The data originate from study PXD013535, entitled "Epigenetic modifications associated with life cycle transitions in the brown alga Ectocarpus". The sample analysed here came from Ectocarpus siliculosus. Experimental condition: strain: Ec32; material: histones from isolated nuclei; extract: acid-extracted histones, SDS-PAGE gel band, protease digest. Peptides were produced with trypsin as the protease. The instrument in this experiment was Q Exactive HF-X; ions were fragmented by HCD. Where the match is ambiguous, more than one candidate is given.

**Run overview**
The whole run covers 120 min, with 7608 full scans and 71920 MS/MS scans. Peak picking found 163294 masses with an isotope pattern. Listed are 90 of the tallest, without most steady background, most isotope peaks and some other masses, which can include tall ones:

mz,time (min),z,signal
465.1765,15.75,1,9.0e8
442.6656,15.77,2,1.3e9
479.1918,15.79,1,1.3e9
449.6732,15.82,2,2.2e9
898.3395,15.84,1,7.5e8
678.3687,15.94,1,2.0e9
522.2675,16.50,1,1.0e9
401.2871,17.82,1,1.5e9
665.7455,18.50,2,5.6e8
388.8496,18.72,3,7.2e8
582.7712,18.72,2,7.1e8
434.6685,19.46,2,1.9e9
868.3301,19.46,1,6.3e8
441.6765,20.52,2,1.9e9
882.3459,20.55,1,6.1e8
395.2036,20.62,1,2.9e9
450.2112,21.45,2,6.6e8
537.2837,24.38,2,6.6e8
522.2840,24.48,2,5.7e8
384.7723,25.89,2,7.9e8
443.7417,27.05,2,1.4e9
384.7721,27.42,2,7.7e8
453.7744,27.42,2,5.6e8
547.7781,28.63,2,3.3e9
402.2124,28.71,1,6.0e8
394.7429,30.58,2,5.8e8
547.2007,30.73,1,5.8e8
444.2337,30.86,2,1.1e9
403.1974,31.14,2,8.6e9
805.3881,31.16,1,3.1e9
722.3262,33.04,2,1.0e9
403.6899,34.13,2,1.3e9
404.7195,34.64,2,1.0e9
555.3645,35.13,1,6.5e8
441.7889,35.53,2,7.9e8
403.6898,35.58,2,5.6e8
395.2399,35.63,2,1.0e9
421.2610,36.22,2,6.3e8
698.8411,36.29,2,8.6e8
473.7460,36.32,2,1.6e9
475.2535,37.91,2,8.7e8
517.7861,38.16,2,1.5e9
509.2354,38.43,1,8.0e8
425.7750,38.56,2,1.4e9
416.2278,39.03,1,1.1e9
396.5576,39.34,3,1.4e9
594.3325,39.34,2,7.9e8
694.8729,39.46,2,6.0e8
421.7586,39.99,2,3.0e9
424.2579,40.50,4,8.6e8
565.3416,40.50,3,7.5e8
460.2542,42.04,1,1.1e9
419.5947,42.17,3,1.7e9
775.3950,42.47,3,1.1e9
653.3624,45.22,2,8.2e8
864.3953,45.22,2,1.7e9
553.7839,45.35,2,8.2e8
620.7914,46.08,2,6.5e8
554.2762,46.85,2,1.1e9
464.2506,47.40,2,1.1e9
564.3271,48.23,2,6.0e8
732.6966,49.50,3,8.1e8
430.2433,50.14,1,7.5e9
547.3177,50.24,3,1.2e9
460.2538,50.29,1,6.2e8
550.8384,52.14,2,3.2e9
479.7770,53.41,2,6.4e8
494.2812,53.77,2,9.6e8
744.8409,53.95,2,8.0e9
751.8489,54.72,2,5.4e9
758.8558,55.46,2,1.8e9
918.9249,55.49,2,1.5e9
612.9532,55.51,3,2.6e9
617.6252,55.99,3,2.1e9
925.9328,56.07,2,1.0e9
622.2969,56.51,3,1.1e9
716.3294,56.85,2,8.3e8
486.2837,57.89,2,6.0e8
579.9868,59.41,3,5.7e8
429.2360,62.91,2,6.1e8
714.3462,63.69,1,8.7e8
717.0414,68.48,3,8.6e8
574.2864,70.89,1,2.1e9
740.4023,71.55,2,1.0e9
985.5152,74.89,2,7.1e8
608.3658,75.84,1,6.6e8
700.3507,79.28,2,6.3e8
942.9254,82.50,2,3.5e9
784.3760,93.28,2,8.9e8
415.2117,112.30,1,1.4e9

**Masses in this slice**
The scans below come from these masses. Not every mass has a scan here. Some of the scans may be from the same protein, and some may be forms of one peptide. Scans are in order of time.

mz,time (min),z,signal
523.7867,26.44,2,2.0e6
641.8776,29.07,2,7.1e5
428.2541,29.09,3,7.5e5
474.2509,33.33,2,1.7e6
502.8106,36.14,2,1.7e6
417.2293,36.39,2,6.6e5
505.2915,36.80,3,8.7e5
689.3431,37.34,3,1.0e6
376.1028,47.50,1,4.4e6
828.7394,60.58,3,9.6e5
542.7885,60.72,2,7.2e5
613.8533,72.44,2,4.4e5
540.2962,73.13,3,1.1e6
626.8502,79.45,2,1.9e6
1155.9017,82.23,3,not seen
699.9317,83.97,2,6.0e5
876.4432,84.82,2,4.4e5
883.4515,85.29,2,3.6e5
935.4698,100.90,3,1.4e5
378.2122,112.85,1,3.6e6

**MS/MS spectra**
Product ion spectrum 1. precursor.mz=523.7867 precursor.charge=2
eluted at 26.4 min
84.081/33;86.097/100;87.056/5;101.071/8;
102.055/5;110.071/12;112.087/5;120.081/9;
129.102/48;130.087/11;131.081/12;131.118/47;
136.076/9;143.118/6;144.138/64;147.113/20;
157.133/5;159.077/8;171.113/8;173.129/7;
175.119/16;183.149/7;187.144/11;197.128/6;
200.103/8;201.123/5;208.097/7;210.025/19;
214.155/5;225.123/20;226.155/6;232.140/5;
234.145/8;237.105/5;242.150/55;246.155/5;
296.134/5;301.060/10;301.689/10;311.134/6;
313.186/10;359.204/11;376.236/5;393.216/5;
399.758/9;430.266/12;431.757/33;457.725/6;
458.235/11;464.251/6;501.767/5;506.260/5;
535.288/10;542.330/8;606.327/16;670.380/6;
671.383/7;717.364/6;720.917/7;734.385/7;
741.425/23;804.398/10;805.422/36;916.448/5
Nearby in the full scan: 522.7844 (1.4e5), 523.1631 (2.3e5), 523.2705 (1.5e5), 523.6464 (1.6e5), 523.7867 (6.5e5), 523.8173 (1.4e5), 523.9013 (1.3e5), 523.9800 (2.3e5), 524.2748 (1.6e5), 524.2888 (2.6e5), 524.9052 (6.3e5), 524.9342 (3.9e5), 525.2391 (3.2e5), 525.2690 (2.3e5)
Candidate sequences: {"LQAQAAAM(ox)VK": "99%"}
Protein: Charged multivesicular body protein 6 (Esi_0034_0131, D7FYA5)
Explained peaks: {"84.08": "imm K-NH3", "86.10": "imm L/I", "101.07": "imm Q", "129.10": "y1-H2O+", "130.09": "y1-NH3+", "147.11": "y1+", "214.16": "a2+", "225.12": "b2-NH3+", "242.15": "b2+", "313.19": "b3+", "393.22": "y3+", "464.25": "y4+", "535.29": "y5+", "542.33": "y6-CH4SO+", "606.33": "y6+", "717.36": "y7-NH3+", "734.39": "y7+", "741.43": "y8-CH4SO+", "805.42": "y8+", "916.45": "y9-NH3+"}

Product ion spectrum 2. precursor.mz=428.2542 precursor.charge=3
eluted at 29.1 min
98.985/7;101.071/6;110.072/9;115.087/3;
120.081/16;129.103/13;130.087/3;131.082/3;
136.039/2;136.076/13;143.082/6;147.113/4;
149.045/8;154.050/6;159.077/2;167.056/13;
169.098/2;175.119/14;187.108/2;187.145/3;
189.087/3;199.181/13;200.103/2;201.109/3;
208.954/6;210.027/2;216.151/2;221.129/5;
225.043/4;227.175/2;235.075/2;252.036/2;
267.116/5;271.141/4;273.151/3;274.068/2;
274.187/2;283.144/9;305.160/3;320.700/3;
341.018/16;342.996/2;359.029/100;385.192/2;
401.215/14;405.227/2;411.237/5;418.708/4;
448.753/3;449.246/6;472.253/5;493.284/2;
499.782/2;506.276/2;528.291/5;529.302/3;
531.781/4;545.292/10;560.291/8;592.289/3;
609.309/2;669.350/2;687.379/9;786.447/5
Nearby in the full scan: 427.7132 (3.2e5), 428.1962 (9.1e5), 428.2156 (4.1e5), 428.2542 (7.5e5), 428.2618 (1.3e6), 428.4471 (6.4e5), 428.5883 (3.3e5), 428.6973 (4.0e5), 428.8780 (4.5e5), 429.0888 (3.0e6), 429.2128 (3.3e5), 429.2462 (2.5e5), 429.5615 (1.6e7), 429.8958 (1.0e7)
Candidate sequences: {"LIAAQVGTRPEK": "90%"}
Protein: Ubiquitin like protein 5 (UBL5, D8LKK7)
Explained peaks: {"101.07": "imm Q", "129.10": "y1-H2O+", "130.09": "y1-NH3+", "147.11": "y1+", "187.11": "y3++", "199.18": "a2+", "227.18": "b2+", "448.75": "y8-H2O++", "449.25": "y8-NH3++", "687.38": "y6+", "786.45": "y7+"}

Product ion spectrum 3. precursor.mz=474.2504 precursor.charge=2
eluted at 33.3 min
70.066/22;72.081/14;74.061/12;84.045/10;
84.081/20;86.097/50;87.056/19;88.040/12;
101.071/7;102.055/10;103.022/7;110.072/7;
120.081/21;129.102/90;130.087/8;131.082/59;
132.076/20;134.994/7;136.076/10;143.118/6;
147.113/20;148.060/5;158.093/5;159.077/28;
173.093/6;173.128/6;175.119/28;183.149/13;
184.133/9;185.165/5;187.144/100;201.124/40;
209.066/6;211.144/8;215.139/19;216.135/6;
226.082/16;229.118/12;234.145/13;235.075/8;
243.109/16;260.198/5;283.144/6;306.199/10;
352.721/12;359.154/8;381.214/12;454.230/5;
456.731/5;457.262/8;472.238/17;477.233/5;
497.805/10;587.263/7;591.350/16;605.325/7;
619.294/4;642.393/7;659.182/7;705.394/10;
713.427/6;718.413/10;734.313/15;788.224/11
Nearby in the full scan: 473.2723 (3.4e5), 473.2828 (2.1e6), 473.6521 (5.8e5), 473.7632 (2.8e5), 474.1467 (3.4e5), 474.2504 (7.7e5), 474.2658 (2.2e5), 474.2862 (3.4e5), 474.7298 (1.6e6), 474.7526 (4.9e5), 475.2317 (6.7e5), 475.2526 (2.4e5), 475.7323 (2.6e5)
Candidate sequences: {"NQNPIFSK": "99%"}
Protein: protochlorophyllide reductase (Esi_0290_0015, D7FVG7)
Explained peaks: {"70.07": "imm P", "84.05": "imm Q-NH3", "84.08": "imm K-NH3", "86.10": "imm L/I", "87.06": "a1+", "101.07": "imm Q", "120.08": "imm F", "129.10": "y1-H2O+", "130.09": "y1-NH3+", "147.11": "y1+", "216.14": "y2-H2O+", "226.08": "b2-NH3+", "234.15": "y2+", "243.11": "b2+", "381.21": "y3+", "591.35": "y5+", "705.39": "y6+"}

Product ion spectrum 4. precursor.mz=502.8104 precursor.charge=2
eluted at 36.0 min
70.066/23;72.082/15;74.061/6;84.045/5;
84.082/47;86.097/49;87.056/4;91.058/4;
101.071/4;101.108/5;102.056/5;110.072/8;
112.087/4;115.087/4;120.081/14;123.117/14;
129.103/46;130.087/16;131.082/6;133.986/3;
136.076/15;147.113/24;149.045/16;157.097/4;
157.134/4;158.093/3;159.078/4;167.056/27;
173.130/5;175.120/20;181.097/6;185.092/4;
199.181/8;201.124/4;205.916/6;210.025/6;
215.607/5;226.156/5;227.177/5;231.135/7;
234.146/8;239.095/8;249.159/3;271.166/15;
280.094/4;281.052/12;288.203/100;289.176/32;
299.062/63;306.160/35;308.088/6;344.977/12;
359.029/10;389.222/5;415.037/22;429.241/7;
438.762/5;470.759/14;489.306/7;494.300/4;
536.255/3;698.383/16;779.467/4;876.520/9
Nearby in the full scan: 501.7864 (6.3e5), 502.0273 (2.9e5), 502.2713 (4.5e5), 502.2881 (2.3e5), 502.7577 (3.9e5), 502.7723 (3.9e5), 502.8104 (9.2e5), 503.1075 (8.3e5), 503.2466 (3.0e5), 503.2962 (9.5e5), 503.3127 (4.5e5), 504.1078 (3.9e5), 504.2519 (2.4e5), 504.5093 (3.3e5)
Candidate sequences: {"KPSFIATIK": "30%"}
Protein: Uncharacterized protein (Esi_0169_0030, D7FMF4), if the peptide is right
Explained peaks: {"70.07": "imm P", "74.06": "imm T", "84.08": "imm K-NH3", "86.10": "imm L/I", "101.11": "a1+", "120.08": "imm F", "129.10": "y1-H2O+", "130.09": "y1-NH3+", "147.11": "y1+", "226.16": "b2+", "438.76": "y8++", "494.30": "precursor-NH3++", "779.47": "y7+", "876.52": "y8+"}

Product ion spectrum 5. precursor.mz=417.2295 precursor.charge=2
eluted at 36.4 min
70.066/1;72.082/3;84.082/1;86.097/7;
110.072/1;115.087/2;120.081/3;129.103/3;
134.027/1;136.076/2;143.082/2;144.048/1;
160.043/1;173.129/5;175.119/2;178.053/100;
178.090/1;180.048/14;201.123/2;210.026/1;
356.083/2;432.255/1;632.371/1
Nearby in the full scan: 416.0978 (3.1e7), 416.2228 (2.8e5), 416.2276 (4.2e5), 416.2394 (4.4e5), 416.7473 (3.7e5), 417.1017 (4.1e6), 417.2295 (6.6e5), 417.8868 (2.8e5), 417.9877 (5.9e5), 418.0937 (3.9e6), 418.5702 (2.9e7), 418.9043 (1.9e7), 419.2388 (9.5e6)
Candidate sequences: {"AALSAWSK": "60%"}
Protein: Long chain acyl-coA synthetase (LACS, D7G3T1), if the peptide is right
Explained peaks: {"84.08": "imm K-NH3", "86.10": "imm L/I", "115.09": "a2+", "129.10": "y1-H2O+", "143.08": "b2+"}

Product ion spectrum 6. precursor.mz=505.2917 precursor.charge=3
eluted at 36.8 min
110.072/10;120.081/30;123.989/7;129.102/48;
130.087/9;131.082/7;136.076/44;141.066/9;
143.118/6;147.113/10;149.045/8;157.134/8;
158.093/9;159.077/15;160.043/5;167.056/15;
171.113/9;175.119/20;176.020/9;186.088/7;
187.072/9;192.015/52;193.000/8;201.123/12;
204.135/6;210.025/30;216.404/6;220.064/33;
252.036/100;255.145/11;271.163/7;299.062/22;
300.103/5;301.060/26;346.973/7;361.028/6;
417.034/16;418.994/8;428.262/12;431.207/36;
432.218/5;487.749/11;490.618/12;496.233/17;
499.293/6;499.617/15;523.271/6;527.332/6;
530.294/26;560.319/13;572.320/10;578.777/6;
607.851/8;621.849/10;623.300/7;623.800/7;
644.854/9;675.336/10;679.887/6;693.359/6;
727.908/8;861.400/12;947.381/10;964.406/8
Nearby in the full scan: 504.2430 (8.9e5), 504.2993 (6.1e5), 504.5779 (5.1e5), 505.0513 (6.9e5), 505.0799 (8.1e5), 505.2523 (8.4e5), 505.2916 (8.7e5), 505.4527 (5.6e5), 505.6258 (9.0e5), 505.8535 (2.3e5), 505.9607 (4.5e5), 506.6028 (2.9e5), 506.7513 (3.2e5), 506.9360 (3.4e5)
Candidate sequences: {"REVRPTTFVGVPR": "90%"}
Protein: Long chain acyl-coA synthetase (LACS, D7G3T1)
Explained peaks: {"120.08": "imm F", "158.09": "y1-NH3+", "175.12": "y1+", "255.15": "y2-NH3+", "271.16": "b4++", "428.26": "y4+", "499.29": "precursor-H2O+++", "499.62": "precursor-NH3+++", "527.33": "y5+", "572.32": "b10++", "621.85": "b11++"}

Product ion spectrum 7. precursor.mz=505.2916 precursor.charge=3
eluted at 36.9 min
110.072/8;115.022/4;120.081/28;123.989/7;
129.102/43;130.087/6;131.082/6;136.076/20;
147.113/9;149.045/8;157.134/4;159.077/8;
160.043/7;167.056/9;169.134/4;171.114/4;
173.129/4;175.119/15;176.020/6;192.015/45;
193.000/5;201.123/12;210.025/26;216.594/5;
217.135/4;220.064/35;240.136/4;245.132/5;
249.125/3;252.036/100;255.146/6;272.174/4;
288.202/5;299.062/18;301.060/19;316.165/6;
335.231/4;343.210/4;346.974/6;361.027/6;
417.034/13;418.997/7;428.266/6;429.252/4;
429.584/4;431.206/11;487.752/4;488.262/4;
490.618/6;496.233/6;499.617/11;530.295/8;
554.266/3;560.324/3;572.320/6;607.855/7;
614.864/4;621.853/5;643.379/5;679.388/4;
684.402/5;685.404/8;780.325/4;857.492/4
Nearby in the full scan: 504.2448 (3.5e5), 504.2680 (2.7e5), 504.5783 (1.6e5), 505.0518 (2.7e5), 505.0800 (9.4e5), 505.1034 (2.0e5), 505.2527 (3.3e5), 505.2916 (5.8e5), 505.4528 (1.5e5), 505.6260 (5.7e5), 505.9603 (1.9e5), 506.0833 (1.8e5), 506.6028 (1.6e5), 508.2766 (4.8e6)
The same precursor as scan 6 and at about the same time. The peaks in common include scan 6's b10++, b11++, y1+ and y4+.
Candidate sequences: {"REVRPTTFVGVPR": "80%"}
Protein: Long chain acyl-coA synthetase (LACS, D7G3T1), if the peptide is right
Explained peaks: {"120.08": "imm F", "175.12": "y1+", "255.15": "y2-NH3+", "272.17": "y2+", "428.27": "y4+", "499.62": "precursor-NH3+++", "572.32": "b10++", "614.86": "y11++", "621.85": "b11++", "679.39": "y12++"}

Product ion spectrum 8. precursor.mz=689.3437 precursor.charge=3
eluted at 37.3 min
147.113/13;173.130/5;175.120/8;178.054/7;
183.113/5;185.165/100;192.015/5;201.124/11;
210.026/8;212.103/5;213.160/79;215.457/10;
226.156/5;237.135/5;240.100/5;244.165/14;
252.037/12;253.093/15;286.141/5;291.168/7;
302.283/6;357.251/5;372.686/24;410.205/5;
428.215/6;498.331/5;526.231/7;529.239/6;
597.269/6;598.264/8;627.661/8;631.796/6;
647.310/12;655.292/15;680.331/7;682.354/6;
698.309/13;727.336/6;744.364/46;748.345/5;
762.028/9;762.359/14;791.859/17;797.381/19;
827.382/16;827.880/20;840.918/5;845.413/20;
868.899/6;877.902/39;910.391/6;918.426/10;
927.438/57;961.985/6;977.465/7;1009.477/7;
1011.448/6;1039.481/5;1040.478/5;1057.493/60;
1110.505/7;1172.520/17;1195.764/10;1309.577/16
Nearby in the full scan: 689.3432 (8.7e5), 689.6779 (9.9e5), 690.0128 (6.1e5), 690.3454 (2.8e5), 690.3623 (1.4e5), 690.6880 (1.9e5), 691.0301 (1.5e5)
Candidate sequences: {"LVVTASSVHDPDTPGGNQGSK": "99%"}
Protein: protochlorophyllide reductase (Esi_0290_0015, D7FVG7)
Explained peaks: {"147.11": "y1+", "173.13": "int VT-CO", "183.11": "int VT-H2O", "185.17": "a2+", "201.12": "int VT", "212.10": "int PGG", "213.16": "b2+", "237.14": "int VH", "253.09": "int HD", "291.17": "y3+", "372.69": "y8++", "647.31": "y7+", "655.29": "y13++", "727.34": "y8-NH3+", "744.36": "y8+", "748.35": "y15++", "791.86": "y16++", "827.38": "y17++", "827.88": "y17++ isotope", "845.41": "y9+", "868.90": "y18-H2O++", "877.90": "y18++", "918.43": "y19-H2O++", "927.44": "y19++", "1039.48": "y11-H2O+", "1040.48": "y11-H2O+ isotope", "1057.49": "y11+", "1172.52": "y12+", "1309.58": "y13+"}

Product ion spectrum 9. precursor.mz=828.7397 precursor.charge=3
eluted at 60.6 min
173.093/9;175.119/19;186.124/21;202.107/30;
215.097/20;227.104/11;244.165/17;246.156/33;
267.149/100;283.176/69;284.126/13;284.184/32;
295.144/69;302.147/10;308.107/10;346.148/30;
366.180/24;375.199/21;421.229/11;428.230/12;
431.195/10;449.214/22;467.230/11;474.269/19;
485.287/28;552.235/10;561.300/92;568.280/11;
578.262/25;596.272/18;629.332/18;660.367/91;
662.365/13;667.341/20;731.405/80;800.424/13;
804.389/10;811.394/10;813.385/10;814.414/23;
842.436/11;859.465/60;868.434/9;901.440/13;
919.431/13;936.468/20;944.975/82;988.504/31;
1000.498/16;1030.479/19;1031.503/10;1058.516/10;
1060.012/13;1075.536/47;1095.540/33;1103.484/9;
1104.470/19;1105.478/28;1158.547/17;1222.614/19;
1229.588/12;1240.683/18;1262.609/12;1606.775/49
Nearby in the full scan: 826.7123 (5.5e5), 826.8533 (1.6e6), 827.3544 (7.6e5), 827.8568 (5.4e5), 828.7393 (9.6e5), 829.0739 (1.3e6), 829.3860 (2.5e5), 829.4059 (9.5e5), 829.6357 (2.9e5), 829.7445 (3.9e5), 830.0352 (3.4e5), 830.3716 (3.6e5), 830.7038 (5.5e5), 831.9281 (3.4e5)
Candidate sequences: {"FFATEPGKPESAFSEQAVSVEAR": "99%"}
Protein: protochlorophyllide reductase (Esi_0290_0015, D7FVG7)
Explained peaks: {"173.09": "int AT", "175.12": "y1+", "186.12": "int GK", "227.10": "int EP", "246.16": "y2+", "267.15": "a2+", "283.18": "int PGK", "284.13": "int EPG", "295.14": "b2+", "366.18": "b3+", "375.20": "y3+", "421.23": "y8-H2O++", "449.21": "b4-H2O+", "467.23": "b4+", "474.27": "y4+", "561.30": "y5+", "568.28": "a5+", "578.26": "b5-H2O+", "596.27": "b5+", "660.37": "y6+", "731.41": "y7+", "813.39": "b15++", "842.44": "y8-NH3+", "859.47": "y8+", "936.47": "y18-NH3++", "944.98": "y18++", "988.50": "y9+", "1000.50": "y19-H2O++", "1058.52": "y10-NH3+", "1060.01": "y20++", "1075.54": "y10+", "1095.54": "y21++", "1222.61": "y11+", "1262.61": "b12+", "1606.78": "y15+"}

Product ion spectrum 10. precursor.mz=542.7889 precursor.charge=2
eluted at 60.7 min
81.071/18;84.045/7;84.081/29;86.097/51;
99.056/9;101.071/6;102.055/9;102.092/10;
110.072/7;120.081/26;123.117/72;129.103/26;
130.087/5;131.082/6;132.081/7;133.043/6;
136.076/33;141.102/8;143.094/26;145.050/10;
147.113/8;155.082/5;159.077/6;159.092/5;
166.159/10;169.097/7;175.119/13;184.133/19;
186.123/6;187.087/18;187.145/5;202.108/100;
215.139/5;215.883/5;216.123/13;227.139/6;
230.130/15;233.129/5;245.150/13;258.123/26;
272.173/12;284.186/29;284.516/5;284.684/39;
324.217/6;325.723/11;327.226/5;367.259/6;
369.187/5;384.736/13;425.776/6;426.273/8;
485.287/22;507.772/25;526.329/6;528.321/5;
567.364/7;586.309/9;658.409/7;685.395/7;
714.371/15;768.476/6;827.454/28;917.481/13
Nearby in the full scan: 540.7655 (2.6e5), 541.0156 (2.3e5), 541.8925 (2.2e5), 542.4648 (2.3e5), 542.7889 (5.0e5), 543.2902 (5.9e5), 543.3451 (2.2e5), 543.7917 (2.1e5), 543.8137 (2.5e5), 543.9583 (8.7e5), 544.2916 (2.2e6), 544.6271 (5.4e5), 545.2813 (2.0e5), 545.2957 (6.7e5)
Candidate sequences: {"AWLQQWPR": "85%"}
Protein: Translation initiation factor eIF2B subunit beta (EIF2Bbeta, D8LHD8)
Explained peaks: {"84.05": "imm Q-NH3", "86.10": "imm L/I", "101.07": "imm Q", "159.09": "imm W", "175.12": "y1+", "230.13": "a2+", "258.12": "b2+", "272.17": "y2+", "586.31": "y4+", "714.37": "y5+", "827.45": "y6+"}

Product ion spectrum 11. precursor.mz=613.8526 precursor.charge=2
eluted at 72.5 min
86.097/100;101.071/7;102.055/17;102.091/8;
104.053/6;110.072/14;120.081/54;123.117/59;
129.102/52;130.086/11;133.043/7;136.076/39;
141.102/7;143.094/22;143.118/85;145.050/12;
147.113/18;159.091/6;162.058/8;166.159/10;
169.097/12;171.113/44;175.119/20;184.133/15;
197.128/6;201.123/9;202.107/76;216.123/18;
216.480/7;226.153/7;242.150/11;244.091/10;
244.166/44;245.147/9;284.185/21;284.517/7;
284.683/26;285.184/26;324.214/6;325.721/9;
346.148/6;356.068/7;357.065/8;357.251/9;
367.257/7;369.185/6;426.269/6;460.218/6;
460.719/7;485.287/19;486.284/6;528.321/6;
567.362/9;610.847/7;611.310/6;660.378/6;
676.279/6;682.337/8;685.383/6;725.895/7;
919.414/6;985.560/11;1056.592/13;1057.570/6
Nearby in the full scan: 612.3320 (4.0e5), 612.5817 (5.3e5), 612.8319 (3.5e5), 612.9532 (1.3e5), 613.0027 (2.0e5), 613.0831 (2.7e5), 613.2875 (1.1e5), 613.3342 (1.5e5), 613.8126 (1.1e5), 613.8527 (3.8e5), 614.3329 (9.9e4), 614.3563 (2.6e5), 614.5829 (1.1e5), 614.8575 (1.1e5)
Candidate sequences: {"GIAGDIETIIPK": "90%"}
Protein: Uncharacterized protein (Esi_0023_0184, D8LJ18)
Explained peaks: {"86.10": "imm L/I", "102.06": "imm E", "129.10": "y1-H2O+", "130.09": "y1-NH3+", "143.12": "a2+", "147.11": "y1+", "171.11": "b2+", "226.15": "y2-H2O+", "242.15": "b3+", "244.09": "int AGD", "244.17": "y2+", "357.25": "y3+", "985.56": "y9+", "1056.59": "y10+"}

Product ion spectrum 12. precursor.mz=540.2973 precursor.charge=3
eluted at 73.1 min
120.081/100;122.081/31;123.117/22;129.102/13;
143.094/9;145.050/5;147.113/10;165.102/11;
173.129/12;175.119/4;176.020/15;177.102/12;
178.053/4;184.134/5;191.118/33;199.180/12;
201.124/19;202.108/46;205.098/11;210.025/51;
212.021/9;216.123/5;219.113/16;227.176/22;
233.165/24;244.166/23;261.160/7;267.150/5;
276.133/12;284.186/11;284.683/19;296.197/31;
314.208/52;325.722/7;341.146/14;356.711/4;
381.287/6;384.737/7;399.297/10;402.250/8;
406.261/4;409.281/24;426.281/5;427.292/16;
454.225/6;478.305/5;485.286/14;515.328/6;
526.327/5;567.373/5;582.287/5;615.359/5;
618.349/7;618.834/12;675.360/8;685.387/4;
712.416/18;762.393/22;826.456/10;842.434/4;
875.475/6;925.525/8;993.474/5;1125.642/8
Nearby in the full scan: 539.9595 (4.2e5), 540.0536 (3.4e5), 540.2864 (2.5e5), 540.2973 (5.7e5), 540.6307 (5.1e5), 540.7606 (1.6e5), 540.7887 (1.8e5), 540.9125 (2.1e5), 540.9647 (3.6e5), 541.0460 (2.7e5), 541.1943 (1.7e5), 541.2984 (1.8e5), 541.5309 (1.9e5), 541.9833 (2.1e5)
Candidate sequences: {"AFFQSLVNPHFALK": "99%"}
Protein: Uncharacterized protein (Esi_0169_0030, D7FMF4)
Explained peaks: {"120.08": "imm F", "129.10": "y1-H2O+", "147.11": "y1+", "191.12": "a2+", "219.11": "b2+", "314.21": "y3-NH3+", "356.71": "y6++", "478.31": "y4+", "615.36": "y5+", "618.35": "y11-H2O++", "712.42": "y6+", "826.46": "y7+", "925.53": "y8+", "1125.64": "y10+"}

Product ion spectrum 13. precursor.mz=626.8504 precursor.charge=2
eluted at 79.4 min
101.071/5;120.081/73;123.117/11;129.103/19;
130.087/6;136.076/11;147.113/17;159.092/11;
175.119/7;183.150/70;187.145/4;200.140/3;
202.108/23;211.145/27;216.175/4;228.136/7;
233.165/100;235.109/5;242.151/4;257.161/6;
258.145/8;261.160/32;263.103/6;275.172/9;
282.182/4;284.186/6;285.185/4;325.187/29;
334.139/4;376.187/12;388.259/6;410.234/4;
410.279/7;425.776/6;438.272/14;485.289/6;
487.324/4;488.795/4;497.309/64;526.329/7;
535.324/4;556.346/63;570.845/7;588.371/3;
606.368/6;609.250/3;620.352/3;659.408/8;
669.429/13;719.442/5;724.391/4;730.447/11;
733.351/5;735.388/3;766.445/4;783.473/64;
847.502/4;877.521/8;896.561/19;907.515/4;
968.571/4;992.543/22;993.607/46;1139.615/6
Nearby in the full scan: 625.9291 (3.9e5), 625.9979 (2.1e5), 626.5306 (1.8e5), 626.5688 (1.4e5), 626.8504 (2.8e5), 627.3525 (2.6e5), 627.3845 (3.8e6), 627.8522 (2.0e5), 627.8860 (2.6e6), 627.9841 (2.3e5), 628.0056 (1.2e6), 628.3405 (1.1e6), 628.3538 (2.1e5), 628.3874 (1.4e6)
Candidate sequences: {"IFDFAATNLIK": "99%"}
Protein: protochlorophyllide reductase (Esi_0290_0015, D7FVG7)
Explained peaks: {"120.08": "imm F", "129.10": "y1-H2O+", "130.09": "y1-NH3+", "147.11": "y1+", "233.17": "a2+", "261.16": "b2+", "334.14": "int DFA", "376.19": "b3+", "487.32": "y4+", "588.37": "y5+", "659.41": "y6+", "730.45": "y7+", "877.52": "y8+", "992.54": "y9+", "1139.62": "y10+"}

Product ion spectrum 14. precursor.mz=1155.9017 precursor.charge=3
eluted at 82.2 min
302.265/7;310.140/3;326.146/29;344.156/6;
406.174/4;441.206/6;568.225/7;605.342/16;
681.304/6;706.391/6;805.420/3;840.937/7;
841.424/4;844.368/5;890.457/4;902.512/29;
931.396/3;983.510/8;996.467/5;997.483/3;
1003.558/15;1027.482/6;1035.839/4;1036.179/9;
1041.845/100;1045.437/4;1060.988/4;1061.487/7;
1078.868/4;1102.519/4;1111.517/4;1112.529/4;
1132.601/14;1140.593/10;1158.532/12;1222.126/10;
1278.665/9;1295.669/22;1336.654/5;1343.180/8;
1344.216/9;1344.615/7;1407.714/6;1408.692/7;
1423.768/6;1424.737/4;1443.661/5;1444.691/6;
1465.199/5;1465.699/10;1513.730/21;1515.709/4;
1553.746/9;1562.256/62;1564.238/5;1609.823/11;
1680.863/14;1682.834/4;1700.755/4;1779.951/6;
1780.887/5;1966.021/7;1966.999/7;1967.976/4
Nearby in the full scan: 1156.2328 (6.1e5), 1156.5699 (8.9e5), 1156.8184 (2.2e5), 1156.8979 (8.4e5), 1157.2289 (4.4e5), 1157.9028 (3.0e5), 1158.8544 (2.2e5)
Candidate sequences: no confident match

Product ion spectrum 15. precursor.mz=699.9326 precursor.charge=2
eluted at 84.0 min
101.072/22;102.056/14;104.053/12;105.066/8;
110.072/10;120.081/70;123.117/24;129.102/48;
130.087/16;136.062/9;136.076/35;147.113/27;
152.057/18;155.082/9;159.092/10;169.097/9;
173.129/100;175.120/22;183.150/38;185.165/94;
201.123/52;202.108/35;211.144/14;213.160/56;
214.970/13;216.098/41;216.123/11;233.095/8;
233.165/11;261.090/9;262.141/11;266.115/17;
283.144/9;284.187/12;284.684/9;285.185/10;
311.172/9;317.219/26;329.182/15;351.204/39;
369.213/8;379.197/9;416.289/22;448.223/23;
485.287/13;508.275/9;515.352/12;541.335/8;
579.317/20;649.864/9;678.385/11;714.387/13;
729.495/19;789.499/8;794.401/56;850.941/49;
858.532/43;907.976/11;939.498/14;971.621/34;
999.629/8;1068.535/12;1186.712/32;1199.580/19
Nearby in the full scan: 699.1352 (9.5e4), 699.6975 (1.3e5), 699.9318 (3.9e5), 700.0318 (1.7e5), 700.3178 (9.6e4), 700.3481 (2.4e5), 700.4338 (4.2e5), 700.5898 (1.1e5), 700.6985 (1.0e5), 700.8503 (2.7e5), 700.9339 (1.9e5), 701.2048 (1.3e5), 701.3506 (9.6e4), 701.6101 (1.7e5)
Candidate sequences: {"VLSQLETLVVGLK": "99%"}
Protein: Translation initiation factor eIF2B subunit beta (EIF2Bbeta, D8LHD8)
Explained peaks: {"101.07": "imm Q", "102.06": "imm E", "129.10": "y1-H2O+", "130.09": "y1-NH3+", "147.11": "y1+", "185.17": "a2+", "213.16": "b2+", "311.17": "int LSQ-H2O", "317.22": "y3+", "329.18": "int LSQ", "416.29": "y4+", "515.35": "y5+", "541.34": "b5+", "729.50": "y7+", "858.53": "y8+", "971.62": "y9+", "1186.71": "y11+"}
Probable second peptide in the scan: TVMENFVAFVDK (2+, m/z 700.35): b2+ 201.12, y2+ 262.14, y4+ 508.28, y5+ 579.32, y6+ 678.39, y8+ 939.50, y9+ 1068.54, y10+ 1199.58

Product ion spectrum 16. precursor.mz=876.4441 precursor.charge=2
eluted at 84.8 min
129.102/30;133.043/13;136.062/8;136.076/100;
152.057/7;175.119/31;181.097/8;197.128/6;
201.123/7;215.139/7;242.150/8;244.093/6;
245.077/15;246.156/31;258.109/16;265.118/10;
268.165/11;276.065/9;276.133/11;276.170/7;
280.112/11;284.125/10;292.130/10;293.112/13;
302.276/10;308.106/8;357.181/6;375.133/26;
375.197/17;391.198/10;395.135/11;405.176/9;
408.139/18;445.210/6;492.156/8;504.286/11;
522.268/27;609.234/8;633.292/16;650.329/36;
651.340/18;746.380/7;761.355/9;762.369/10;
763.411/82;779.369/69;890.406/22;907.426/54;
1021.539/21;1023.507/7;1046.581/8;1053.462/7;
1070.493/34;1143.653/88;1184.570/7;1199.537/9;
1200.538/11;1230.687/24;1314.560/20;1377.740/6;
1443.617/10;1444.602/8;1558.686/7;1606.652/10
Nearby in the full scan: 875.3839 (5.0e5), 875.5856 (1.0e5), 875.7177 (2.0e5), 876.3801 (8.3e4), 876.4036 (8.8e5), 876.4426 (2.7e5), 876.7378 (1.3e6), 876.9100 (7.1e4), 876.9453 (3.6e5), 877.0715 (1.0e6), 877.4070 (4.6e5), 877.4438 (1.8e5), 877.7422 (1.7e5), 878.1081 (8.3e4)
Candidate sequences: {"VDC(cam)FSPGLIPSSGLFR": "90%"}
Protein: protochlorophyllide reductase (Esi_0290_0015, D7FVG7)
Explained peaks: {"133.04": "imm C(cam)", "175.12": "y1+", "268.17": "int PGL", "375.13": "b3+", "609.23": "b5+", "746.38": "y7-NH3+", "763.41": "y7+", "1143.65": "y11+", "1230.69": "y12+", "1377.74": "y13+"}
Probable second peptide in the scan: FKDIFQEIYEDEYQEQFEAR (3+, m/z 876.40): y2+ 246.16, b2+ 276.17, y3+ 375.20, b3+ 391.20, y4+ 522.27, y5+ 650.33, y6+ 779.37, y7+ 907.43, b8+ 1021.54, y8+ 1070.49, y9+ 1199.54, y10+ 1314.56

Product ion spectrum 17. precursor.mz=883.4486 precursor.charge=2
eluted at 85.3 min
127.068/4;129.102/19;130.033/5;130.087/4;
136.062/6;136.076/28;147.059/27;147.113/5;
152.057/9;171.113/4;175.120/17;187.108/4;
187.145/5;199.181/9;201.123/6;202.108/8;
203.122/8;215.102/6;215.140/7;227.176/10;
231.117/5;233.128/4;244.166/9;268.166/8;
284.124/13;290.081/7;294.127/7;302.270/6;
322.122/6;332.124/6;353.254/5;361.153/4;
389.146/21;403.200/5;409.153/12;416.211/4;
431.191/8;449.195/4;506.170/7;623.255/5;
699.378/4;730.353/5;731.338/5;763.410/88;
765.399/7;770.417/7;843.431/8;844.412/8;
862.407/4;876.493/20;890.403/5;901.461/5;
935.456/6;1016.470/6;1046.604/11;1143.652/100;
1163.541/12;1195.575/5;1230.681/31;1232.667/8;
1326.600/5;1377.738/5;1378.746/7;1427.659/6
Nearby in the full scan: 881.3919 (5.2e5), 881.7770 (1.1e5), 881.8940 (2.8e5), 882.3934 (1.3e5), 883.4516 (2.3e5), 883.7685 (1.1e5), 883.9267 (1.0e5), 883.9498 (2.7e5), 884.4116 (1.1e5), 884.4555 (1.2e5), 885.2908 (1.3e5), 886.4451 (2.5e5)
Against scan 16, the neutral mass is about 14.01 Da heavier. The peaks in common include scan 16's y1+, y7+, y11+, y12+ and y13+. Moved by the same mass: that scan's b3+ to 389.15, b5+ to 623.26.
Candidate sequences: {"VDC(pam)FSPGLIPSSGLFR": "90%"}
Protein: protochlorophyllide reductase (Esi_0290_0015, D7FVG7)
Explained peaks: {"171.11": "int GL", "175.12": "y1+", "187.11": "a2+", "199.18": "int LI-CO", "215.10": "b2+", "227.18": "int LI", "268.17": "int PGL", "290.08": "int DC(pam)", "294.13": "int C(pam)F-CO", "322.12": "int C(pam)F", "361.15": "a3+", "389.15": "b3+", "409.15": "int C(pam)FS", "623.26": "b5+", "763.41": "y7+", "862.41": "a8+", "876.49": "y8+", "890.40": "b8+", "1046.60": "y10+", "1143.65": "y11+", "1230.68": "y12+", "1377.74": "y13+", "1378.75": "y13+ isotope"}

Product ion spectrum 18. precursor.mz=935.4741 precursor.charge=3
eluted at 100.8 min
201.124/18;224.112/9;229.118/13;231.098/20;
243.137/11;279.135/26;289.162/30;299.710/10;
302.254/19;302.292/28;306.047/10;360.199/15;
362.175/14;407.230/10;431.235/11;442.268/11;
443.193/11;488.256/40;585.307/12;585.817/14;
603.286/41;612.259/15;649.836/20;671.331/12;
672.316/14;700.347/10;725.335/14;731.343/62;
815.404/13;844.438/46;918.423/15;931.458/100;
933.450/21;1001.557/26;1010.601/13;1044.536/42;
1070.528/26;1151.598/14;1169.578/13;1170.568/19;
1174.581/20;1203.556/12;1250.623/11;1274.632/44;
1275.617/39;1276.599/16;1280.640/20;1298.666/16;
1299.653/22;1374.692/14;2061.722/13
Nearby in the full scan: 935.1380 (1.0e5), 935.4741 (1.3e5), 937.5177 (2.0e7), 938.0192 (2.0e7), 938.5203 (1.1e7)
Candidate sequences: {"VAATVGQGGDTLVEMVTELSLQDGAAGGR picked at isotope +2": "90%"}
Protein: protochlorophyllide reductase (Esi_0290_0015, D7FVG7)
Explained peaks: {"201.12": "int TV", "229.12": "int VE", "231.10": "int TE", "289.16": "y3+", "360.20": "y4+", "431.24": "y5+", "442.27": "b5+", "488.26": "y6+", "603.29": "y7+", "731.34": "y8+", "844.44": "y9+", "931.46": "y10+", "1044.54": "y11+", "1151.60": "b13-H2O+", "1274.63": "y13+", "1280.64": "b14-H2O+", "1298.67": "b14+"}

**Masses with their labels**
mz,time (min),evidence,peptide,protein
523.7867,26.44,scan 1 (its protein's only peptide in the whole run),LQAQAAAM(ox)VK,Charged multivesicular body protein 6 (D7FYA5) (rests on one peptide)
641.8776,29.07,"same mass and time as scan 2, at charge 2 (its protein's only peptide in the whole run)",LIAAQVGTRPEK,UBL5 (rests on one peptide)
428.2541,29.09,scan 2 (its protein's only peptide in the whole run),LIAAQVGTRPEK,UBL5 (rests on one peptide)
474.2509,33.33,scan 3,NQNPIFSK,protochlorophyllide reductase (D7FVG7)
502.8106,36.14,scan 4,KPSFIATIK (only a guess),"Uncharacterized protein (D7FMF4), if the peptide is right"
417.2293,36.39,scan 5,AALSAWSK (uncertain),"LACS, if the peptide is right"
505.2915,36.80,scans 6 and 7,REVRPTTFVGVPR,LACS
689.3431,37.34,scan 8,LVVTASSVHDPDTPGGNQGSK,protochlorophyllide reductase (D7FVG7)
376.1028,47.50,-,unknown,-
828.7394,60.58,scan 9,FFATEPGKPESAFSEQAVSVEAR,protochlorophyllide reductase (D7FVG7)
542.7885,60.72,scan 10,AWLQQWPR,EIF2Bbeta
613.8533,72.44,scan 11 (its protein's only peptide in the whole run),GIAGDIETIIPK,Uncharacterized protein (D8LJ18) (rests on one peptide)
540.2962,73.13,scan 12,AFFQSLVNPHFALK,Uncharacterized protein (D7FMF4)
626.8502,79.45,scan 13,IFDFAATNLIK,protochlorophyllide reductase (D7FVG7)
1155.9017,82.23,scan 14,unknown,-
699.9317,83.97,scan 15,VLSQLETLVVGLK,EIF2Bbeta
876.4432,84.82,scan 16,VDC(cam)FSPGLIPSSGLFR,protochlorophyllide reductase (D7FVG7)
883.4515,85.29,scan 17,VDC(pam)FSPGLIPSSGLFR,protochlorophyllide reductase (D7FVG7)
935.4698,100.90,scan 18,VAATVGQGGDTLVEMVTELSLQDGAAGGR picked at isotope +2,protochlorophyllide reductase (D7FVG7)
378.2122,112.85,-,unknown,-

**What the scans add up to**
- Scans 3, 8, 9, 13, 16, 17 and 18: 6 peptides of protochlorophyllide reductase (Esi_0290_0015, D7FVG7). These scans cover residues 165-185 and 248-334 of its 358 residues.
- Scans 10 and 15: 2 peptides of Translation initiation factor eIF2B subunit beta (EIF2Bbeta, D8LHD8). These scans cover residues 59-79 of its 474 residues.